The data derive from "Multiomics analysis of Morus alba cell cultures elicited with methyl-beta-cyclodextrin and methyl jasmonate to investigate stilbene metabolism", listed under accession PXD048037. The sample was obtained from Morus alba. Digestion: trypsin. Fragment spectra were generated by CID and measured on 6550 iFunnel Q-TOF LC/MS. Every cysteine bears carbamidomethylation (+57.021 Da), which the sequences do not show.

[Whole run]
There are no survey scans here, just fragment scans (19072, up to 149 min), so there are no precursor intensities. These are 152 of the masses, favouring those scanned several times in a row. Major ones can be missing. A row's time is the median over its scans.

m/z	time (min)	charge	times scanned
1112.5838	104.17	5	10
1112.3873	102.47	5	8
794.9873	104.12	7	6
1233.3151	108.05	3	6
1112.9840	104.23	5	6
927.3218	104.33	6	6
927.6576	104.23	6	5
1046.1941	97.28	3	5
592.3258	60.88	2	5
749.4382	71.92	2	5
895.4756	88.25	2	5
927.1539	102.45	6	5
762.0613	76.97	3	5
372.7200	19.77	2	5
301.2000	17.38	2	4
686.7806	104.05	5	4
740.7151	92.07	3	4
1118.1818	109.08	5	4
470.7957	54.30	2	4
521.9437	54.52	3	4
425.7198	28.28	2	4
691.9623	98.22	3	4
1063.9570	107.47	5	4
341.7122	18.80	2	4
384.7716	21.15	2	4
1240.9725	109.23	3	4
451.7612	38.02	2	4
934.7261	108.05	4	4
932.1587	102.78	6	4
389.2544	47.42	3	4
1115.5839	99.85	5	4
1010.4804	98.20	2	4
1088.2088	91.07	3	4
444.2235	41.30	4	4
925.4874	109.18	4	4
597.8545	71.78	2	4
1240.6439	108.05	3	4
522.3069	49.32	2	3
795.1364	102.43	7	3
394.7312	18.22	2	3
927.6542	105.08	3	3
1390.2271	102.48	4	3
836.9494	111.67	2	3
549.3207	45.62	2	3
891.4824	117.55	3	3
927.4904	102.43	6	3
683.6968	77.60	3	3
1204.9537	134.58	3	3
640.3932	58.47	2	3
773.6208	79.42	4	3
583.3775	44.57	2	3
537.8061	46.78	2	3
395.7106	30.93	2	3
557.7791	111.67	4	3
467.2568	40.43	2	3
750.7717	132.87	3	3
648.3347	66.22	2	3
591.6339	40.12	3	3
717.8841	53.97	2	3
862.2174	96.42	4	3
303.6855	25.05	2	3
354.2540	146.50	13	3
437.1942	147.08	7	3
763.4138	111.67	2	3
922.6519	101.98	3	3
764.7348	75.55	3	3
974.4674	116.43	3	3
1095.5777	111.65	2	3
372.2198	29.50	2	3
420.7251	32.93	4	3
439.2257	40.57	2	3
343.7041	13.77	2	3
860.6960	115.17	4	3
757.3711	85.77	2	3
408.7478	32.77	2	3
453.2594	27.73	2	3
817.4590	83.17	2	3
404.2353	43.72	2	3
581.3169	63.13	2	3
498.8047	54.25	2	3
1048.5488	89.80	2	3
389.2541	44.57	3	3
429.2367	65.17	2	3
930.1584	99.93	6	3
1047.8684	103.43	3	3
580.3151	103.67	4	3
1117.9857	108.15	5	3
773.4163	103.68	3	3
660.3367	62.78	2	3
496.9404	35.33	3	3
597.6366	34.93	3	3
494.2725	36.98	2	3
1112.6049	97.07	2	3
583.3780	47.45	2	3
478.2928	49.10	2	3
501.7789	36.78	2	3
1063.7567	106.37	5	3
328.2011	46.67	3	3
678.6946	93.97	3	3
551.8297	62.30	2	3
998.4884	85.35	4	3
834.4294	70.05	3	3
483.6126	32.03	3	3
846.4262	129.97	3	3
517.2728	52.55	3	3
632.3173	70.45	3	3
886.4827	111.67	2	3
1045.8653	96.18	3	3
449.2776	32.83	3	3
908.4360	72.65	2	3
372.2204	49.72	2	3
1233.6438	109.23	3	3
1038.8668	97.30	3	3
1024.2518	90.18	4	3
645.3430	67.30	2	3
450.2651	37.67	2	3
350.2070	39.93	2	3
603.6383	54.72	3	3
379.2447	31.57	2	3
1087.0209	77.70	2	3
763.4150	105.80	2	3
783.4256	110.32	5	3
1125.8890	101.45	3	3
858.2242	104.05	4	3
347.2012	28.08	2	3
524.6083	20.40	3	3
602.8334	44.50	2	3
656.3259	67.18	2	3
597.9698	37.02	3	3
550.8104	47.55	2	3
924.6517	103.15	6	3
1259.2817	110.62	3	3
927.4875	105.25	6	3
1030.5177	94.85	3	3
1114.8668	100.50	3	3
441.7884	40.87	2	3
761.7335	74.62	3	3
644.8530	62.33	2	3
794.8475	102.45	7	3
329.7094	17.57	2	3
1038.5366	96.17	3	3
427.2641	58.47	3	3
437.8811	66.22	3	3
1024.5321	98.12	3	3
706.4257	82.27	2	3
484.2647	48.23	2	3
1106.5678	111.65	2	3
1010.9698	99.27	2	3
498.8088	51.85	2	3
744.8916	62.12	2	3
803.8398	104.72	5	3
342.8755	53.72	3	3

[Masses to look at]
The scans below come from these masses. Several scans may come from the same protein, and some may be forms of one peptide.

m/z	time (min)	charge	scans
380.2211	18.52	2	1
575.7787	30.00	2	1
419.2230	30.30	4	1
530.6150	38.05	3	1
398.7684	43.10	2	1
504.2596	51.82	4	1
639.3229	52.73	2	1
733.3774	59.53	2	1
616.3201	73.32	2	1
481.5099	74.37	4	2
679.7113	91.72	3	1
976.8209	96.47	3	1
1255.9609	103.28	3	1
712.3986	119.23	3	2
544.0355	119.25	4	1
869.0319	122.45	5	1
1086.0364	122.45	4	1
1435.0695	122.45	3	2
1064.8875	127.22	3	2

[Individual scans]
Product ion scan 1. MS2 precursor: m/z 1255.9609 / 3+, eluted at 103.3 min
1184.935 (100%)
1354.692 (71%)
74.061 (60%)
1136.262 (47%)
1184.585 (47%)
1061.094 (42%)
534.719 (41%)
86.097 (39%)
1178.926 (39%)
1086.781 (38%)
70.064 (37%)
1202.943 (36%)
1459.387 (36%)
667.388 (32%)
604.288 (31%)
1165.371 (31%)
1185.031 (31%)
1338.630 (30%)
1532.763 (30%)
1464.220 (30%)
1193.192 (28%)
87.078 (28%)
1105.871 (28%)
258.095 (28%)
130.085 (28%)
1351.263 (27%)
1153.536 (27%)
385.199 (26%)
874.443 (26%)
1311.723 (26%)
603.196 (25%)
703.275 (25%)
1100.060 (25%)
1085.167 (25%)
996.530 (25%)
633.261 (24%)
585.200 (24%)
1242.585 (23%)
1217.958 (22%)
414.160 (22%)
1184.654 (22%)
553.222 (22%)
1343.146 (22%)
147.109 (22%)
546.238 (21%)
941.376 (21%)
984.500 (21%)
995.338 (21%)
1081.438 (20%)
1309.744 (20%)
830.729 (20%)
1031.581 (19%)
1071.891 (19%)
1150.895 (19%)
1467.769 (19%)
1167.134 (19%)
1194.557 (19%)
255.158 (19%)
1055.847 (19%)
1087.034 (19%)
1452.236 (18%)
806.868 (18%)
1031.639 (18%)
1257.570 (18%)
Shortlist:
  DVPCETDQLSHVYTFILRPDATYTILIDNVEK (confidence 0.60)
Source protein: Calreticulin (L484_004111, W9RAX3, Morus notabilis), if the peptide is right
Ion assignments: {"1354.692": "y23(2+)", "74.061": "y1(2+)", "1061.094": "y18(2+)", "86.097": "Imm-L/I", "70.064": "Imm-P", "604.288": "y5", "130.085": "y1-NH3", "633.261": "b11-NH3(2+)"}

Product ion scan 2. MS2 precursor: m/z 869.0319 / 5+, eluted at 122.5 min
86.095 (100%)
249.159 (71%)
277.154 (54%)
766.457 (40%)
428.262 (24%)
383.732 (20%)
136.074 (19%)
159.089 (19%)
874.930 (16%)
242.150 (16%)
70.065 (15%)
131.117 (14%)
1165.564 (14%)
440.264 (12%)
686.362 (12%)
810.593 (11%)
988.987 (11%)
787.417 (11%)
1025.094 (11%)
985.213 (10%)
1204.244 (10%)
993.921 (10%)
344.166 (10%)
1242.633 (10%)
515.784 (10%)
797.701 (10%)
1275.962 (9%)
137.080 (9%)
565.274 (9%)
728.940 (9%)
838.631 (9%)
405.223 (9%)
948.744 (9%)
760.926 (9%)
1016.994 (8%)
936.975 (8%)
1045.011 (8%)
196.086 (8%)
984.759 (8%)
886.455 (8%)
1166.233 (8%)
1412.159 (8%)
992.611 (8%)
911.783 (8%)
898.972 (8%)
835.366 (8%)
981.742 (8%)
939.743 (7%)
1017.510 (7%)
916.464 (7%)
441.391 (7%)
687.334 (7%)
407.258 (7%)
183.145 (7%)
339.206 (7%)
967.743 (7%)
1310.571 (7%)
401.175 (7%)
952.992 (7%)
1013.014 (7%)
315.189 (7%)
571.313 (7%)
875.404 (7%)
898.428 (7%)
Shortlist:
  LYIQTLDPADEDKFDFDILDTTTIWPEDLIPLQPVGR with a calcium ion in place of two protons (+37.947 Da); the site is not settled (confidence 0.40)
Source protein: Catalase (A0A6G8IRL7, Morus alba), if the peptide is right
Ion assignments: {"86.095": "Imm-L/I", "249.159": "a2", "277.154": "b2", "766.457": "y7", "428.262": "y4", "383.732": "y7(2+)", "136.074": "Imm-Y", "159.089": "Imm-W", "242.150": "int IQ", "70.065": "Imm-P", "1165.564": "y30(3+)", "686.362": "y12(2+)", "936.975": "y16(2+)", "1045.011": "y18(2+)", "886.455": "y15(2+)", "992.611": "y9"}

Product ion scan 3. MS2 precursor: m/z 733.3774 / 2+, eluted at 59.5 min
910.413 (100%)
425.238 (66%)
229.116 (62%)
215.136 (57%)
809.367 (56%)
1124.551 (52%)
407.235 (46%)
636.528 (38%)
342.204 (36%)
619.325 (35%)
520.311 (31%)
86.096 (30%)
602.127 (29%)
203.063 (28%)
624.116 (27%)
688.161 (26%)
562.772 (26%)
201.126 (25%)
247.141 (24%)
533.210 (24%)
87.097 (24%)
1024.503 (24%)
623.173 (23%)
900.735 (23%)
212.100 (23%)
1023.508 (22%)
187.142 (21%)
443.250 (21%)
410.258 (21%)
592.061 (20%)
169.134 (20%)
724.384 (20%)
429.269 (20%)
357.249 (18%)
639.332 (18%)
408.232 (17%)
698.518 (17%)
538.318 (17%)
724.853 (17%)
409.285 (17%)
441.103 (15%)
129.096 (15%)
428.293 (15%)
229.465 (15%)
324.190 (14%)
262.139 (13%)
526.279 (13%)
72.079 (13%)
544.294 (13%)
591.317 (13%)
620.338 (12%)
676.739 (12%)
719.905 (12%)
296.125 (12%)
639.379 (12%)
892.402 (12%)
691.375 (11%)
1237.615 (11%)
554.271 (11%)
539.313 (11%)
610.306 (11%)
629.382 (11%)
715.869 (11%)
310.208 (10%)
Shortlist:
  EVITLTPDTFSDK (confidence 0.99)
Source protein: Protein disulfide-isomerase 5-1 (L484_014410, W9RN46, Morus notabilis)
Ion assignments: {"910.413": "y8", "425.238": "b4-H2O", "229.116": "b2", "809.367": "y7", "1124.551": "y10", "342.204": "b3", "619.325": "y11(2+)", "86.096": "Imm-L/I", "562.772": "y10(2+)", "201.126": "a2", "1024.503": "y9+i", "1023.508": "y9", "443.250": "b4", "429.269": "int ITLT", "538.318": "b5-H2O", "724.853": "parent-NH3(2+)", "324.190": "b3-H2O", "262.139": "y2", "72.079": "Imm-V", "639.379": "b6-H2O", "892.402": "y8-H2O", "1237.615": "y11", "554.271": "y10-NH3(2+)", "610.306": "y11-H2O(2+)"}

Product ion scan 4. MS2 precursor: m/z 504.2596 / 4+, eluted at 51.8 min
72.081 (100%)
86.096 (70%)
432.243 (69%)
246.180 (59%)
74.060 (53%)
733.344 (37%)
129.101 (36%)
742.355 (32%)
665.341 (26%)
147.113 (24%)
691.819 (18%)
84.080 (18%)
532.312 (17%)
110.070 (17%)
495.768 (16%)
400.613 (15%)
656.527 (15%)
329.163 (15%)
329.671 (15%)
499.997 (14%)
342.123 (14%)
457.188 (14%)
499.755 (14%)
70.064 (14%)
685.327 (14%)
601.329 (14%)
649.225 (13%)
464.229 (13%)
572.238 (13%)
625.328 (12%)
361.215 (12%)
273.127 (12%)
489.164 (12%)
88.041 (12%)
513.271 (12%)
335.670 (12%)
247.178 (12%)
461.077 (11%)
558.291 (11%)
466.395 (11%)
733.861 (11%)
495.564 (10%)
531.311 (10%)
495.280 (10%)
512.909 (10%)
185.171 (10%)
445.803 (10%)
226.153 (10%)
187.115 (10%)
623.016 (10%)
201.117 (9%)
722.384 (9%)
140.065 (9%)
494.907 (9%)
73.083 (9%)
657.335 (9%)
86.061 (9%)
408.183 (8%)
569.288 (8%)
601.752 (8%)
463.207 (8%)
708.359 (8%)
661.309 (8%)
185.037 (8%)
Shortlist:
  GTHFEIEVKPEDTVADVK (confidence 0.90)
Source protein: Ubiquitin receptor RAD23 (L484_008644, W9SB85, Morus notabilis)
Ion assignments: {"72.081": "Imm-V", "86.096": "Imm-L/I", "432.243": "y4", "246.180": "y2", "74.060": "y1(2+)", "733.344": "b13-H2O(2+)", "129.101": "y1-H2O", "742.355": "b13(2+)", "665.341": "y12(2+)", "147.113": "y1", "84.080": "Imm-K-NH3", "110.070": "Imm-H", "499.997": "parent-NH3(4+)", "499.755": "parent-H2O(4+)", "70.064": "Imm-P", "685.327": "b6", "572.238": "b5", "361.215": "y3", "531.311": "y5", "226.153": "int KP", "73.083": "Imm-V+i", "657.335": "a6"}

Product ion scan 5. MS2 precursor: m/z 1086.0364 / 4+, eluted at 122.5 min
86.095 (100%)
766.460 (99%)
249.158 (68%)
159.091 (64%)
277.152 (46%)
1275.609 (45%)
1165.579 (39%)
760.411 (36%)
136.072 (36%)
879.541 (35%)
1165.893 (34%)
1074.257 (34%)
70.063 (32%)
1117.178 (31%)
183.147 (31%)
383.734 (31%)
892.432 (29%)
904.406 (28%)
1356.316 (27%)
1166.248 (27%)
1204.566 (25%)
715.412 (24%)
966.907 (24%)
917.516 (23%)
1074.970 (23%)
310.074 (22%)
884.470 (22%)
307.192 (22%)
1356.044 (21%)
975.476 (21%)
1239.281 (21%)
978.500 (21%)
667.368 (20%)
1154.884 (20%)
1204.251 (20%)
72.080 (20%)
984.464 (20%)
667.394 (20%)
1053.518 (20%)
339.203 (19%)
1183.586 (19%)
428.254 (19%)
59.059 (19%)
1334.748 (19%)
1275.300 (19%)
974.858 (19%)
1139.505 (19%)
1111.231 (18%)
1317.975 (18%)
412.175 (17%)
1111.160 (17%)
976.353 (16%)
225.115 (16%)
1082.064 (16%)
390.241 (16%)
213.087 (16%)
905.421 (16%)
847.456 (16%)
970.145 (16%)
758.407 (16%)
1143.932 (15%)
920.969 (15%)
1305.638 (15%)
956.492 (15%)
Shortlist:
  LYIQTLDPADEDKFDFDILDTTTIWPEDLIPLQPVGR, carrying a calcium ion in place of two protons (+37.947 Da) at an undetermined site (confidence 0.40)
Source protein: Catalase (A0A6G8IRL7, Morus alba), if the peptide is right
Ion assignments: {"86.095": "Imm-L/I", "766.460": "y7", "249.158": "a2", "159.091": "Imm-W", "277.152": "b2", "1165.579": "y30(3+)", "760.411": "y13(2+)", "879.541": "y8", "70.063": "Imm-P", "383.734": "y7(2+)", "715.412": "b6-NH3", "966.907": "b16-NH3(2+)", "667.368": "y12(2+)", "72.080": "Imm-V", "339.203": "int PLQ", "428.254": "y4", "1275.300": "y33(3+)", "1317.975": "y34(3+)", "390.241": "b3", "213.087": "int DP", "847.456": "b7"}

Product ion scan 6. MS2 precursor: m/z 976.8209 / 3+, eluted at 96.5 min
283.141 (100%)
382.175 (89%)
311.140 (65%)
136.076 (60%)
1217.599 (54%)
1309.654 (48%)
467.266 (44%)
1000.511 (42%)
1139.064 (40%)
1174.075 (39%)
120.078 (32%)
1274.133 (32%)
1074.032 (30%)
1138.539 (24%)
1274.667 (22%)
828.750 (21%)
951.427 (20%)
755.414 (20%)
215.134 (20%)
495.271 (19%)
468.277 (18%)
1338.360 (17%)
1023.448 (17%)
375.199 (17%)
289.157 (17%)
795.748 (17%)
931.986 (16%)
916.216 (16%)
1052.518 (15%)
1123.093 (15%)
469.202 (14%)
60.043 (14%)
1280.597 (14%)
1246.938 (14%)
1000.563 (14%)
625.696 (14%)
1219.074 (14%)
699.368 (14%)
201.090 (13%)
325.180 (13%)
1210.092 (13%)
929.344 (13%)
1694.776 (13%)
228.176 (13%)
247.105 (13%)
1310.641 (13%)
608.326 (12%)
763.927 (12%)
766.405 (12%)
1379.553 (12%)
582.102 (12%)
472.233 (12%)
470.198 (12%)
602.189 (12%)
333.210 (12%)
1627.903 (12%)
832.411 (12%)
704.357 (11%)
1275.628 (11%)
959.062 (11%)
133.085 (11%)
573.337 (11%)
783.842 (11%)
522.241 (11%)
Shortlist:
  FYAISAEFPEFSNKDNTLVFQFSVK (confidence 0.90)
Source protein: Calreticulin (L484_004111, W9RAX3, Morus notabilis)
Ion assignments: {"283.141": "a2", "382.175": "b3", "311.140": "b2", "136.076": "Imm-Y", "1217.599": "y21(2+)", "1309.654": "y23(2+)", "1000.511": "y17(2+)", "1174.075": "y20(2+)", "120.078": "Imm-F", "1274.133": "y22(2+)", "1074.032": "y18(2+)", "755.414": "y6", "375.199": "int VFQ", "60.043": "Imm-S", "333.210": "y3"}

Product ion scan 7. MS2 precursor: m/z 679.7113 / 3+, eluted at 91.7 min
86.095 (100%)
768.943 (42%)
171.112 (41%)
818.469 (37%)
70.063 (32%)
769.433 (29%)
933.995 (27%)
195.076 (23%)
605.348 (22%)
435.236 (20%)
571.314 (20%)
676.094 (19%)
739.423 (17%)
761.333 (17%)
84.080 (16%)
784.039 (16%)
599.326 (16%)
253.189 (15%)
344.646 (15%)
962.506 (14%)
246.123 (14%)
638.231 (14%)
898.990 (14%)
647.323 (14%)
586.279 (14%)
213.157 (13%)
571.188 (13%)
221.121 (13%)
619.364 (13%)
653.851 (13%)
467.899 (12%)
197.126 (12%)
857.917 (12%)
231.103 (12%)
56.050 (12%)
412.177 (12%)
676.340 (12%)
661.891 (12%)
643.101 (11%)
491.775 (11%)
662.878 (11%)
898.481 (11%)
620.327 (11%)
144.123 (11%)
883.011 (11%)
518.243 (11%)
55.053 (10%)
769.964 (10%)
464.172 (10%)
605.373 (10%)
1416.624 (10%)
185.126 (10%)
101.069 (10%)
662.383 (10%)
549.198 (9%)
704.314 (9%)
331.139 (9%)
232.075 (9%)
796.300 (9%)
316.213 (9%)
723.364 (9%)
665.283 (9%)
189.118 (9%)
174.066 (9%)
Shortlist:
  LGACVDVLGGLIHIGIGSSAK (confidence 0.90)
Source protein: Hydrophobic seed protein domain-containing protein (L484_009307, W9QT09, Morus notabilis)
Ion assignments: {"86.095": "Imm-L/I", "768.943": "y16(2+)", "171.112": "b2", "818.469": "y17(2+)", "933.995": "y19(2+)", "605.348": "y13(2+)", "435.236": "y9(2+)", "84.080": "Imm-K-NH3", "599.326": "y18(3+)", "962.506": "y20(2+)", "898.990": "y18(2+)+i", "661.891": "y14(2+)", "491.775": "y10(2+)", "898.481": "y18(2+)", "331.139": "int ACV"}

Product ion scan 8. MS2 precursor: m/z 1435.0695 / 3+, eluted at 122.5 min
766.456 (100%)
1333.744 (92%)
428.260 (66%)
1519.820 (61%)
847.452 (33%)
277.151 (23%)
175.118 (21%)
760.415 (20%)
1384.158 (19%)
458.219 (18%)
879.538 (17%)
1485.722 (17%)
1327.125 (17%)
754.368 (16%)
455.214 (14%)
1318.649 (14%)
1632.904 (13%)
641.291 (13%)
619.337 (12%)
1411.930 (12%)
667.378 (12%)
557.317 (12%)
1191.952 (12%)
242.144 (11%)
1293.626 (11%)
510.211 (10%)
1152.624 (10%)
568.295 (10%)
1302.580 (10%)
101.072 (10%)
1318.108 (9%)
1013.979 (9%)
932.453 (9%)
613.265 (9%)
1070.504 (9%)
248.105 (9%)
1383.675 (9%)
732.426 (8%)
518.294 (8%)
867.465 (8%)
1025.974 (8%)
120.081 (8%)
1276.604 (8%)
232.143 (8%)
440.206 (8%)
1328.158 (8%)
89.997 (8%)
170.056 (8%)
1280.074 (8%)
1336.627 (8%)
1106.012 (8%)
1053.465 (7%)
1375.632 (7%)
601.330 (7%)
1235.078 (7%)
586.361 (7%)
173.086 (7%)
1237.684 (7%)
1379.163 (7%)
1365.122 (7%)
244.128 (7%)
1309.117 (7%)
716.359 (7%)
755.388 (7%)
Shortlist:
  LYIQTLDPADEDKFDFDILDTTTIWPEDLIPLQPVGR (confidence 0.90)
Source protein: Catalase (A0A6G8IRL7, Morus alba)
Ion assignments: {"766.456": "y7", "1333.744": "y12", "428.260": "y4", "1519.820": "y13", "847.452": "b7", "277.151": "b2", "175.118": "y1", "760.415": "y13(2+)", "1384.158": "b24-NH3(2+)", "458.219": "int QTLD", "879.538": "y8", "1485.722": "b25(2+)", "1327.125": "b23-H2O(2+)", "455.214": "int PEDL", "1632.904": "y14", "619.337": "b5", "667.378": "y12(2+)", "568.295": "int PEDLI", "101.072": "Imm-Q", "1013.979": "b17(2+)", "1070.504": "b18(2+)", "1383.675": "b24-H2O(2+)", "732.426": "b6", "518.294": "b4", "120.081": "Imm-F", "1276.604": "b22-H2O(2+)", "232.143": "y2", "601.330": "b5-H2O", "1235.078": "b21(2+)", "244.128": "int DK"}

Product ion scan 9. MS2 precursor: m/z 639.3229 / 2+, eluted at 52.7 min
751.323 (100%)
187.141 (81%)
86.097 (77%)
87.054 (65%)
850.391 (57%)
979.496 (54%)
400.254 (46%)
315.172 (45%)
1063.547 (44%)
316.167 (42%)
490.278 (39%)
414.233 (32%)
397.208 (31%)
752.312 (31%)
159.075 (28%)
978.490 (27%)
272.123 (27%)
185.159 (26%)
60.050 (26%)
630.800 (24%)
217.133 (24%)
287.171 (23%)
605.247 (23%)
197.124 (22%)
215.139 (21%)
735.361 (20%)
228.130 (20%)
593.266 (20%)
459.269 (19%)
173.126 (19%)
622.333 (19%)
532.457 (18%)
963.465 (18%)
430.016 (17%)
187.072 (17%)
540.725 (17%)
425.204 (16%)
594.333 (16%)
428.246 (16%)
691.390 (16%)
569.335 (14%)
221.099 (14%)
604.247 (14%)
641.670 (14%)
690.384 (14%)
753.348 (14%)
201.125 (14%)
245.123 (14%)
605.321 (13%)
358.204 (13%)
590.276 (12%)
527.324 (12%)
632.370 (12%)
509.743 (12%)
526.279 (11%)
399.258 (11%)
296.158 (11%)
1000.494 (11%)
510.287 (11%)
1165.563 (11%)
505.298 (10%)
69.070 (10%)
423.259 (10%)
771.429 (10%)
Shortlist:
  ISNLVFGDPCR (confidence 0.99)
Source protein: Beta-galactosidase (L484_008787, W9SXA5, Morus notabilis)
Ion assignments: {"751.323": "y6", "86.097": "Imm-L/I", "850.391": "y7", "400.254": "a4", "315.172": "b3", "630.800": "parent-NH3(2+)", "287.171": "a3", "173.126": "a2", "963.465": "y8", "428.246": "b4", "604.247": "y5", "201.125": "b2", "527.324": "b5", "510.287": "b5-NH3"}

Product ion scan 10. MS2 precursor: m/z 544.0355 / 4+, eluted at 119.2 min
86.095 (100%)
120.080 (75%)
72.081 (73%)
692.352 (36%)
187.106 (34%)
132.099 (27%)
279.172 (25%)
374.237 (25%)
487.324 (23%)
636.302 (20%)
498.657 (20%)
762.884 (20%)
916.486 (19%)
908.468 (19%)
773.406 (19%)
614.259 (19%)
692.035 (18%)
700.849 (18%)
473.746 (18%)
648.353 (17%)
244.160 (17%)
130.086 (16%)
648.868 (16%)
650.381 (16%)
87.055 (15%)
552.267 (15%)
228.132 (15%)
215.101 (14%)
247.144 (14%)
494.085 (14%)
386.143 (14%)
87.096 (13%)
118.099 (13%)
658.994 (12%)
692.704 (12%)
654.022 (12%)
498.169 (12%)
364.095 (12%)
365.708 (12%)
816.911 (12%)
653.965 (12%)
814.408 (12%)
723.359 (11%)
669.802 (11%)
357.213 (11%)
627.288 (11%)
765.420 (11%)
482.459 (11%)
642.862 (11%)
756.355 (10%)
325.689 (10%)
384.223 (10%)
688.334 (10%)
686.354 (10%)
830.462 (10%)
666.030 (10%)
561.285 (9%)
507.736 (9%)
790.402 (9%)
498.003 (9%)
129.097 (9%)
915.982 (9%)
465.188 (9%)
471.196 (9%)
Shortlist:
  VDQATLFDLILAANYLNIK plus a calcium ion in place of two protons (+37.947 Da), site not determined (confidence 0.40)
Source protein: SKP1-like protein (L484_026638, W9T0P4, Morus notabilis), if the peptide is right
Ion assignments: {"86.095": "Imm-L/I", "120.080": "Imm-F", "72.081": "Imm-V", "187.106": "a2", "374.237": "y3", "487.324": "y4", "916.486": "y16(2+)+i", "130.086": "y1-NH3", "650.381": "y5", "87.055": "Imm-N", "215.101": "b2", "357.213": "y3-NH3", "915.982": "y16(2+)"}

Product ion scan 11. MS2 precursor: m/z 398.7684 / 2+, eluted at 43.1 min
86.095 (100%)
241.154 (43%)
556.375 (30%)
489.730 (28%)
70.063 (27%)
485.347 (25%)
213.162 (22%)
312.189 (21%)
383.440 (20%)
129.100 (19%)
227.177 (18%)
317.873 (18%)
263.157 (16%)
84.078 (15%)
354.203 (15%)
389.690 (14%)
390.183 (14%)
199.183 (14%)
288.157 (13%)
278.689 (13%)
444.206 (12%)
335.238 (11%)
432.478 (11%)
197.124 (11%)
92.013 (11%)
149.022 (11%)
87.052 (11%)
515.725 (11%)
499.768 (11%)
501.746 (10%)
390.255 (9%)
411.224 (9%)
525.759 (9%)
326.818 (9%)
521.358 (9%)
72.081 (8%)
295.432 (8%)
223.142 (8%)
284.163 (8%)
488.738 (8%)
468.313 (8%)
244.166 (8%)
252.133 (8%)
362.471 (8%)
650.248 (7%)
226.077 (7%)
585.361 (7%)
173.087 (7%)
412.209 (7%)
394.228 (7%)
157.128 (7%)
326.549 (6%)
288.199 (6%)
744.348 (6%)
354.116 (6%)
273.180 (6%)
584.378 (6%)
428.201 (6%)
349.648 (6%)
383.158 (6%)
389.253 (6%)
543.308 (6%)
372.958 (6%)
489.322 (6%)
Shortlist: unknown

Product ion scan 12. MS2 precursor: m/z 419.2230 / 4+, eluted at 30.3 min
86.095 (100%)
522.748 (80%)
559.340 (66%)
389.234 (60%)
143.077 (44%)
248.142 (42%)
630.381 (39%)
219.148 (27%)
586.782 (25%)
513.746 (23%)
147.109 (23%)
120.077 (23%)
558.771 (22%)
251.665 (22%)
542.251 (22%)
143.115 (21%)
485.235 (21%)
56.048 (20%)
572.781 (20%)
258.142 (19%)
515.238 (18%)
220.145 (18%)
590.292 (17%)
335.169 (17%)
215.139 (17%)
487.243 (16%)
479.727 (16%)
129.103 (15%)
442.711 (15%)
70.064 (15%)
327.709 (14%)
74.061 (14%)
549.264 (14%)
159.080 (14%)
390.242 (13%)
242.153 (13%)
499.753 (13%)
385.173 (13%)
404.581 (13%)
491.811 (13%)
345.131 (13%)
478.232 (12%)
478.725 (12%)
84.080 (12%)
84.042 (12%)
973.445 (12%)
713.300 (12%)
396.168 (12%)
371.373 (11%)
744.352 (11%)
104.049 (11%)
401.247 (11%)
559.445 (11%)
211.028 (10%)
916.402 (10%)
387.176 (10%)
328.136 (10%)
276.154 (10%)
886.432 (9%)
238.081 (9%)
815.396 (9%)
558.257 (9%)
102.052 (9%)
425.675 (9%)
Shortlist:
  KEENKDASAAAGLLEK (confidence 0.99)
Source protein: Ran-binding protein 1-b-like protein (L484_007590, W9RUR3, Morus notabilis)
Ion assignments: {"86.095": "Imm-L/I", "522.748": "b10(2+)", "559.340": "y5", "389.234": "y3", "630.381": "y6", "586.782": "b12(2+)", "513.746": "b10-H2O(2+)", "251.665": "y4(2+)", "258.142": "b2", "129.103": "y1-H2O", "442.711": "b8-H2O(2+)", "74.061": "y1(2+)", "549.264": "b11-H2O(2+)", "478.232": "b9-H2O(2+)", "478.725": "b9-NH3(2+)", "84.080": "Imm-K-NH3", "973.445": "b9", "744.352": "b6", "276.154": "y2", "815.396": "b7"}

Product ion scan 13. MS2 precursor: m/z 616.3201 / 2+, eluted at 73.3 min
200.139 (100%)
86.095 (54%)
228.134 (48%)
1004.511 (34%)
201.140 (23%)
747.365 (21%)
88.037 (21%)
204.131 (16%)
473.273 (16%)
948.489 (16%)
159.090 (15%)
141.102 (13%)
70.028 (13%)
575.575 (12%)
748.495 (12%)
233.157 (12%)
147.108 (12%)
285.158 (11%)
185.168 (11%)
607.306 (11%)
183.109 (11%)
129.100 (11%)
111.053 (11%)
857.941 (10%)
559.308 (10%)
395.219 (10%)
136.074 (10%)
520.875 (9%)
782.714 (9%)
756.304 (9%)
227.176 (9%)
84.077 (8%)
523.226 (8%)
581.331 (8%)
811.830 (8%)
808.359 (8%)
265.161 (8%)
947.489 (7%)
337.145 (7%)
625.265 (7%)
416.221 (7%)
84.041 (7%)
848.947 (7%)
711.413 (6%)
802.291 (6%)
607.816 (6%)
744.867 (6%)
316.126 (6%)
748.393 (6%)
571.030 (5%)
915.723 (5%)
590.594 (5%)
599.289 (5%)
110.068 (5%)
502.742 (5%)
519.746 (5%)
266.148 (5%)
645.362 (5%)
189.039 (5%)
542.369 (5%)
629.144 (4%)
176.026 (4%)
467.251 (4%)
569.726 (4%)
Shortlist:
  NLGSLWEDLGK (confidence 0.99)
Source protein: Protein disulfide-isomerase 5-1 (L484_014410, W9RN46, Morus notabilis)
Ion assignments: {"200.139": "a2", "86.095": "Imm-L/I", "228.134": "b2", "1004.511": "y9", "201.140": "a2+i", "747.365": "y6", "204.131": "y2", "159.090": "Imm-W", "285.158": "b3", "607.306": "parent-H2O(2+)", "559.308": "y10(2+)", "947.489": "y8", "607.816": "parent-NH3(2+)"}

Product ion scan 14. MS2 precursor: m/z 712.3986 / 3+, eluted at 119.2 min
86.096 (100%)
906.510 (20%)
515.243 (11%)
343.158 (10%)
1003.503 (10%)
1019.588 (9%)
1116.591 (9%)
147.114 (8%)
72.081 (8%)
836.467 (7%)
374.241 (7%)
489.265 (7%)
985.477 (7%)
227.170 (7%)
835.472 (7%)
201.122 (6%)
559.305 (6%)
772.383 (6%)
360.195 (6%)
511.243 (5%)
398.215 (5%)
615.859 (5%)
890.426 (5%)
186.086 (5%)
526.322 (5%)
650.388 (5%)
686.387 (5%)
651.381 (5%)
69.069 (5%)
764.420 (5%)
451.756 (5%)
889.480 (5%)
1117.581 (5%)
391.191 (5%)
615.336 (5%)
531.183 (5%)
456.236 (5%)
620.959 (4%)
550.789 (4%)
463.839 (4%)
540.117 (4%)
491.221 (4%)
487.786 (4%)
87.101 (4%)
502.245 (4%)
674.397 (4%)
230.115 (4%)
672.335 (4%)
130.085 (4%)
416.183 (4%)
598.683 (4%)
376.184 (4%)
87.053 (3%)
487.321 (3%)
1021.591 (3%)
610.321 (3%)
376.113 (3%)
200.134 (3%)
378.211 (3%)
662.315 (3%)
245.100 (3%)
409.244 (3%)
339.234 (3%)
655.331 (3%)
Shortlist:
  VDQATLFDLILAANYLNIK (confidence 0.99)
Source protein: SKP1-like protein (L484_026638, W9T0P4, Morus notabilis)
Ion assignments: {"86.096": "Imm-L/I", "906.510": "y8", "515.243": "b5", "343.158": "b3", "1003.503": "b9", "1019.588": "y9", "1116.591": "b10", "147.114": "y1", "72.081": "Imm-V", "374.241": "y3", "835.472": "y7", "890.426": "b8", "186.086": "int AN", "650.388": "y5", "764.420": "y6", "889.480": "y8-NH3", "87.101": "Imm-L/I+i", "130.085": "y1-NH3", "376.184": "int LFD", "487.321": "y4", "610.321": "b6-H2O"}

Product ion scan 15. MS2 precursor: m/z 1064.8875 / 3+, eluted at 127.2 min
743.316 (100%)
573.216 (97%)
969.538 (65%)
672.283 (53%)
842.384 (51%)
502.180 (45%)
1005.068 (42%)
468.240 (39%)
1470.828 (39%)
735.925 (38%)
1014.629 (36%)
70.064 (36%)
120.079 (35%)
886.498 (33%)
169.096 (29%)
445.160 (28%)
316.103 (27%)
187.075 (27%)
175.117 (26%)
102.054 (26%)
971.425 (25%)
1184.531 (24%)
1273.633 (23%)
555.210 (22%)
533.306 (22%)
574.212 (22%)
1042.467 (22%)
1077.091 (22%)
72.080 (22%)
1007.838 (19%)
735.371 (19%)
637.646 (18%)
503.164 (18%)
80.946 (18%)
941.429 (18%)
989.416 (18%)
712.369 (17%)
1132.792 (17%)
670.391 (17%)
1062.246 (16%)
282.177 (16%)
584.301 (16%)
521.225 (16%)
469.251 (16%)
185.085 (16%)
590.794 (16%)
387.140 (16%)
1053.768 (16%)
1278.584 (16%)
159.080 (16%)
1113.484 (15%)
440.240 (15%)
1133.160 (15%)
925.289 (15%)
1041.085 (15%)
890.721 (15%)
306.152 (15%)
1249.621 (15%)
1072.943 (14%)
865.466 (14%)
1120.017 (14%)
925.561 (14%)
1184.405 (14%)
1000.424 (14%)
Shortlist:
  [Acetyl]-SGEEGAVAVEAAAAPALGEPMDITTALQLVLR (confidence 0.90)
Source protein: 40S ribosomal protein S12 (L484_013506, W9R0I8, Morus notabilis)
Ion assignments: {"743.316": "b8", "573.216": "b6", "969.538": "y18(2+)", "672.283": "b7", "842.384": "b9", "502.180": "b5", "1005.068": "y19(2+)", "1470.828": "y13", "735.925": "y13(2+)", "1014.629": "y9", "70.064": "Imm-P", "169.096": "int AP", "445.160": "b4", "175.117": "y1", "102.054": "a1", "971.425": "b10", "1184.531": "b13", "555.210": "b6-H2O", "1042.467": "b11", "72.080": "Imm-V", "159.080": "a2", "1113.484": "b12"}

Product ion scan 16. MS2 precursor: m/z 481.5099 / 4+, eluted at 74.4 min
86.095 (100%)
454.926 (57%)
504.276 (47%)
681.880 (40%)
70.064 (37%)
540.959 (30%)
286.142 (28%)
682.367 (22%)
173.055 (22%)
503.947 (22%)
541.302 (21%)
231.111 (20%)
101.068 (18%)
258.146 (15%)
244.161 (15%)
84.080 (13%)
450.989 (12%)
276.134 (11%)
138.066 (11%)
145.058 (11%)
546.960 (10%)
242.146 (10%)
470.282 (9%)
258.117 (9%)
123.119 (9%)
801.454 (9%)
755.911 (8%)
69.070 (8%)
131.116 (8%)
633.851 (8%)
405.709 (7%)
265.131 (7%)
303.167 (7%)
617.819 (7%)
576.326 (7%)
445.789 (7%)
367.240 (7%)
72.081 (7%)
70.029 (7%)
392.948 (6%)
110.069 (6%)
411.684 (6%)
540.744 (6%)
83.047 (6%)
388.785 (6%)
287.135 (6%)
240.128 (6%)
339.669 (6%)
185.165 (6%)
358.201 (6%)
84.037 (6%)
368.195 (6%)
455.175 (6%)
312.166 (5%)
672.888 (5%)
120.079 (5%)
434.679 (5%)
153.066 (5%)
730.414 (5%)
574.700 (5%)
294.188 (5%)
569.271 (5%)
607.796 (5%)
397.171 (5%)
Shortlist:
  DGIQFPDVIHAFKPNPK (confidence 0.90)
Source protein: Catalase (A0A6G8IRL7, Morus alba)
Ion assignments: {"86.095": "Imm-L/I", "454.926": "y12(3+)", "681.880": "y12(2+)", "70.064": "Imm-P", "286.142": "b3", "173.055": "b2", "503.947": "y13(3+)", "258.146": "a3", "244.161": "y2", "84.080": "Imm-K-NH3", "276.134": "int QF", "801.454": "y7", "72.081": "Imm-V", "110.069": "Imm-H", "672.888": "y12-H2O(2+)", "120.079": "Imm-F", "730.414": "y6", "397.171": "b4-NH3"}

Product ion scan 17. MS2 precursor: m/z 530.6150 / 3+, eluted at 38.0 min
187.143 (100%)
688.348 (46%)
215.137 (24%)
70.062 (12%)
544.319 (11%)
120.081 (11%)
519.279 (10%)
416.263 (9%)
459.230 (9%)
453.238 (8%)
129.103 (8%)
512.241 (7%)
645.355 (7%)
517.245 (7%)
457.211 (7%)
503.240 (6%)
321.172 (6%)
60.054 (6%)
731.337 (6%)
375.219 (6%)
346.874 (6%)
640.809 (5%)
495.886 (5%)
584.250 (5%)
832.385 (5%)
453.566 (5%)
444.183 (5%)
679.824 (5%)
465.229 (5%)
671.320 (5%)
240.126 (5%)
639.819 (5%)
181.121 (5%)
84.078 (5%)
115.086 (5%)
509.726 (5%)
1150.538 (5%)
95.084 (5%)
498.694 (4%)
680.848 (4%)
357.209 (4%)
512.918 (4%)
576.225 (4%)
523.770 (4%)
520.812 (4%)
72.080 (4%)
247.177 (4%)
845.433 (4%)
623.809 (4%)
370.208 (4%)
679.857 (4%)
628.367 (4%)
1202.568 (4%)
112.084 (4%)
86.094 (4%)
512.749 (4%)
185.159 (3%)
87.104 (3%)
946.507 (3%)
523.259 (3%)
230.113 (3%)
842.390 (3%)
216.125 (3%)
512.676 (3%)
Shortlist:
  TIPKEDNFTQAGIR (confidence 0.90)
Source protein: Catalase (A0A6G8IRL7, Morus alba)
Ion assignments: {"187.143": "a2", "688.348": "y12(2+)", "215.137": "b2", "70.062": "Imm-P", "544.319": "y5", "120.081": "Imm-F", "416.263": "y4", "459.230": "y12(3+)", "645.355": "y6", "679.824": "y12-NH3(2+)", "639.819": "y11(2+)", "1150.538": "y10", "523.770": "b9(2+)", "370.208": "int QAGI", "86.094": "Imm-L/I", "230.113": "int TQ"}

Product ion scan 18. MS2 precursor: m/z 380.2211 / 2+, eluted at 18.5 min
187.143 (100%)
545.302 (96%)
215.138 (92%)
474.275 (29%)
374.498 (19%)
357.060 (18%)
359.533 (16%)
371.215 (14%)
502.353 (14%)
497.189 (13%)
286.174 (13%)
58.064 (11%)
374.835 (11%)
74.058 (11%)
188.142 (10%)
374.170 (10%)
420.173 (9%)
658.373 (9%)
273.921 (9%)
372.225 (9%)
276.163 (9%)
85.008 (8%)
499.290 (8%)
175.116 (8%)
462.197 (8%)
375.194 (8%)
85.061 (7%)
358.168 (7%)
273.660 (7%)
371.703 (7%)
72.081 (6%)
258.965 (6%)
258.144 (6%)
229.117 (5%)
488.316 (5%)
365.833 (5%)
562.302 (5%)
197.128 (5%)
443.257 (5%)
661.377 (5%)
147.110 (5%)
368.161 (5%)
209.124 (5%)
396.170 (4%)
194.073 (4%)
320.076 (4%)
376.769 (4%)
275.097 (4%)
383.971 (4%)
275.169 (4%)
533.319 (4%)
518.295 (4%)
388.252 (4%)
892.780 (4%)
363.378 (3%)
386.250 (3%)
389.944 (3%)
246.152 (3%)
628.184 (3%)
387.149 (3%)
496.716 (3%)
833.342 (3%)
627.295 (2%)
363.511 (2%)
Shortlist:
  TLAVEAR (confidence 0.90)
Source protein: Beta-galactosidase (L484_008787, W9SXA5, Morus notabilis)
Ion assignments: {"187.143": "a2", "545.302": "y5", "215.138": "b2", "474.275": "y4", "371.215": "parent-H2O(2+)", "286.174": "b3", "74.058": "a1", "658.373": "y6", "175.116": "y1", "375.194": "y3", "358.168": "y3-NH3", "371.703": "parent-NH3(2+)", "72.081": "Imm-V", "229.117": "y4-NH3(2+)", "197.128": "b2-H2O", "246.152": "y2"}

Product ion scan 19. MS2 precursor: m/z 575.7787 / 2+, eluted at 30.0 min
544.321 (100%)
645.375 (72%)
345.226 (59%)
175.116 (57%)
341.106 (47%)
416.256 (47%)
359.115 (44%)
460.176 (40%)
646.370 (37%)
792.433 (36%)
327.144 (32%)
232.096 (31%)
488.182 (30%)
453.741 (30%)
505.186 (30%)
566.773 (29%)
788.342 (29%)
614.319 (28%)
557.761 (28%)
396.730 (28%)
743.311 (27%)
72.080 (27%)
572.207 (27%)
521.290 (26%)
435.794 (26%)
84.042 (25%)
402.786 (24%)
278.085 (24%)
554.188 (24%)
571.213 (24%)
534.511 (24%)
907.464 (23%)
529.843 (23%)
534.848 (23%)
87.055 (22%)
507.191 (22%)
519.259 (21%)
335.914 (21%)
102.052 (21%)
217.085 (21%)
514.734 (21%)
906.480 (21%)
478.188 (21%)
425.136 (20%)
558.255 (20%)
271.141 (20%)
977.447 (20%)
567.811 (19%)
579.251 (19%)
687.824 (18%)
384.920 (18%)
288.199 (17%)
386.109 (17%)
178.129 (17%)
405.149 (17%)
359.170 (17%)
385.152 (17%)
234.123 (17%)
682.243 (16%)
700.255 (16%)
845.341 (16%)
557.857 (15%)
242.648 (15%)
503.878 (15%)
Shortlist:
  EDNFTQAGIR (confidence 0.99)
Source protein: Catalase (A0A6G8IRL7, Morus alba)
Ion assignments: {"544.321": "y5", "645.375": "y6", "345.226": "y3", "175.116": "y1", "341.106": "b3-H2O", "416.256": "y4", "359.115": "b3", "792.433": "y7", "488.182": "b4-H2O", "453.741": "y8(2+)", "566.773": "parent-H2O(2+)", "87.055": "Imm-N", "217.085": "a2", "906.480": "y8", "478.188": "int DNFT", "288.199": "y2", "845.341": "b8-H2O"}

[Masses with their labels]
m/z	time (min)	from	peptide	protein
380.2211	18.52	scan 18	TLAVEAR	Beta-galactosidase (W9SXA5)
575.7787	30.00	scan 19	EDNFTQAGIR	Catalase (A0A6G8IRL7)
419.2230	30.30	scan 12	KEENKDASAAAGLLEK	Ran-binding protein 1-b-like protein (W9RUR3)
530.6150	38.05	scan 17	TIPKEDNFTQAGIR	Catalase (A0A6G8IRL7)
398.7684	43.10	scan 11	not assigned	-
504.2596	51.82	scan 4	GTHFEIEVKPEDTVADVK	Ubiquitin receptor RAD23 (W9SB85)
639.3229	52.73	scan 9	ISNLVFGDPCR	Beta-galactosidase (W9SXA5)
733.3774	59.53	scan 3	EVITLTPDTFSDK	Protein disulfide-isomerase 5-1 (W9RN46)
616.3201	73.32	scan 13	NLGSLWEDLGK	Protein disulfide-isomerase 5-1 (W9RN46)
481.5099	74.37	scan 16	DGIQFPDVIHAFKPNPK	Catalase (A0A6G8IRL7)
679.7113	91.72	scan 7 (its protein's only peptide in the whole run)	LGACVDVLGGLIHIGIGSSAK	Hydrophobic seed protein domain-containing protein (W9QT09) (rests on one peptide)
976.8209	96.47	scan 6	FYAISAEFPEFSNKDNTLVFQFSVK	Calreticulin (W9RAX3)
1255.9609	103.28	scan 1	DVPCETDQLSHVYTFILRPDATYTILIDNVEK (uncertain)	Calreticulin (W9RAX3), if the peptide is right
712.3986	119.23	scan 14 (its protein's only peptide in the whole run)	VDQATLFDLILAANYLNIK	SKP1-like protein (W9T0P4) (rests on one peptide)
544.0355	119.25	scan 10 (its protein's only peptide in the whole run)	VDQATLFDLILAANYLNIK, carrying a calcium ion in place of two protons (+37.947 Da) at an undetermined site (only a guess)	SKP1-like protein (W9T0P4), if the peptide is right (rests on one peptide)
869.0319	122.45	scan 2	LYIQTLDPADEDKFDFDILDTTTIWPEDLIPLQPVGR and a calcium ion in place of two protons (+37.947 Da), position not fixed by the fragments (only a guess)	Catalase (A0A6G8IRL7), if the peptide is right
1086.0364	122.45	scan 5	LYIQTLDPADEDKFDFDILDTTTIWPEDLIPLQPVGR and a calcium ion in place of two protons (+37.947 Da), position not fixed by the fragments (only a guess)	Catalase (A0A6G8IRL7), if the peptide is right
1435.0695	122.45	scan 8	LYIQTLDPADEDKFDFDILDTTTIWPEDLIPLQPVGR	Catalase (A0A6G8IRL7)
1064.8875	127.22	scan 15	[Acetyl]-SGEEGAVAVEAAAAPALGEPMDITTALQLVLR	40S ribosomal protein S12 (W9R0I8)

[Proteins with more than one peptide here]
- Scans 3 and 13: 2 peptides of Protein disulfide-isomerase 5-1 (L484_014410, W9RN46, Morus notabilis). These scans cover residues 26-38 and 60-70 of its 146 residues.
- Scans 8, 16, 17 and 19: 4 peptides of Catalase (A0A6G8IRL7, Morus alba). These scans cover residues 147-163, 269-305 and 421-434 of its 492 residues. Scans 2 and 5 may belong here too.
- Scans 9 and 18: 2 peptides of Beta-galactosidase (L484_008787, W9SXA5, Morus notabilis). These scans cover residues 875-885 and 890-896 of its 932 residues.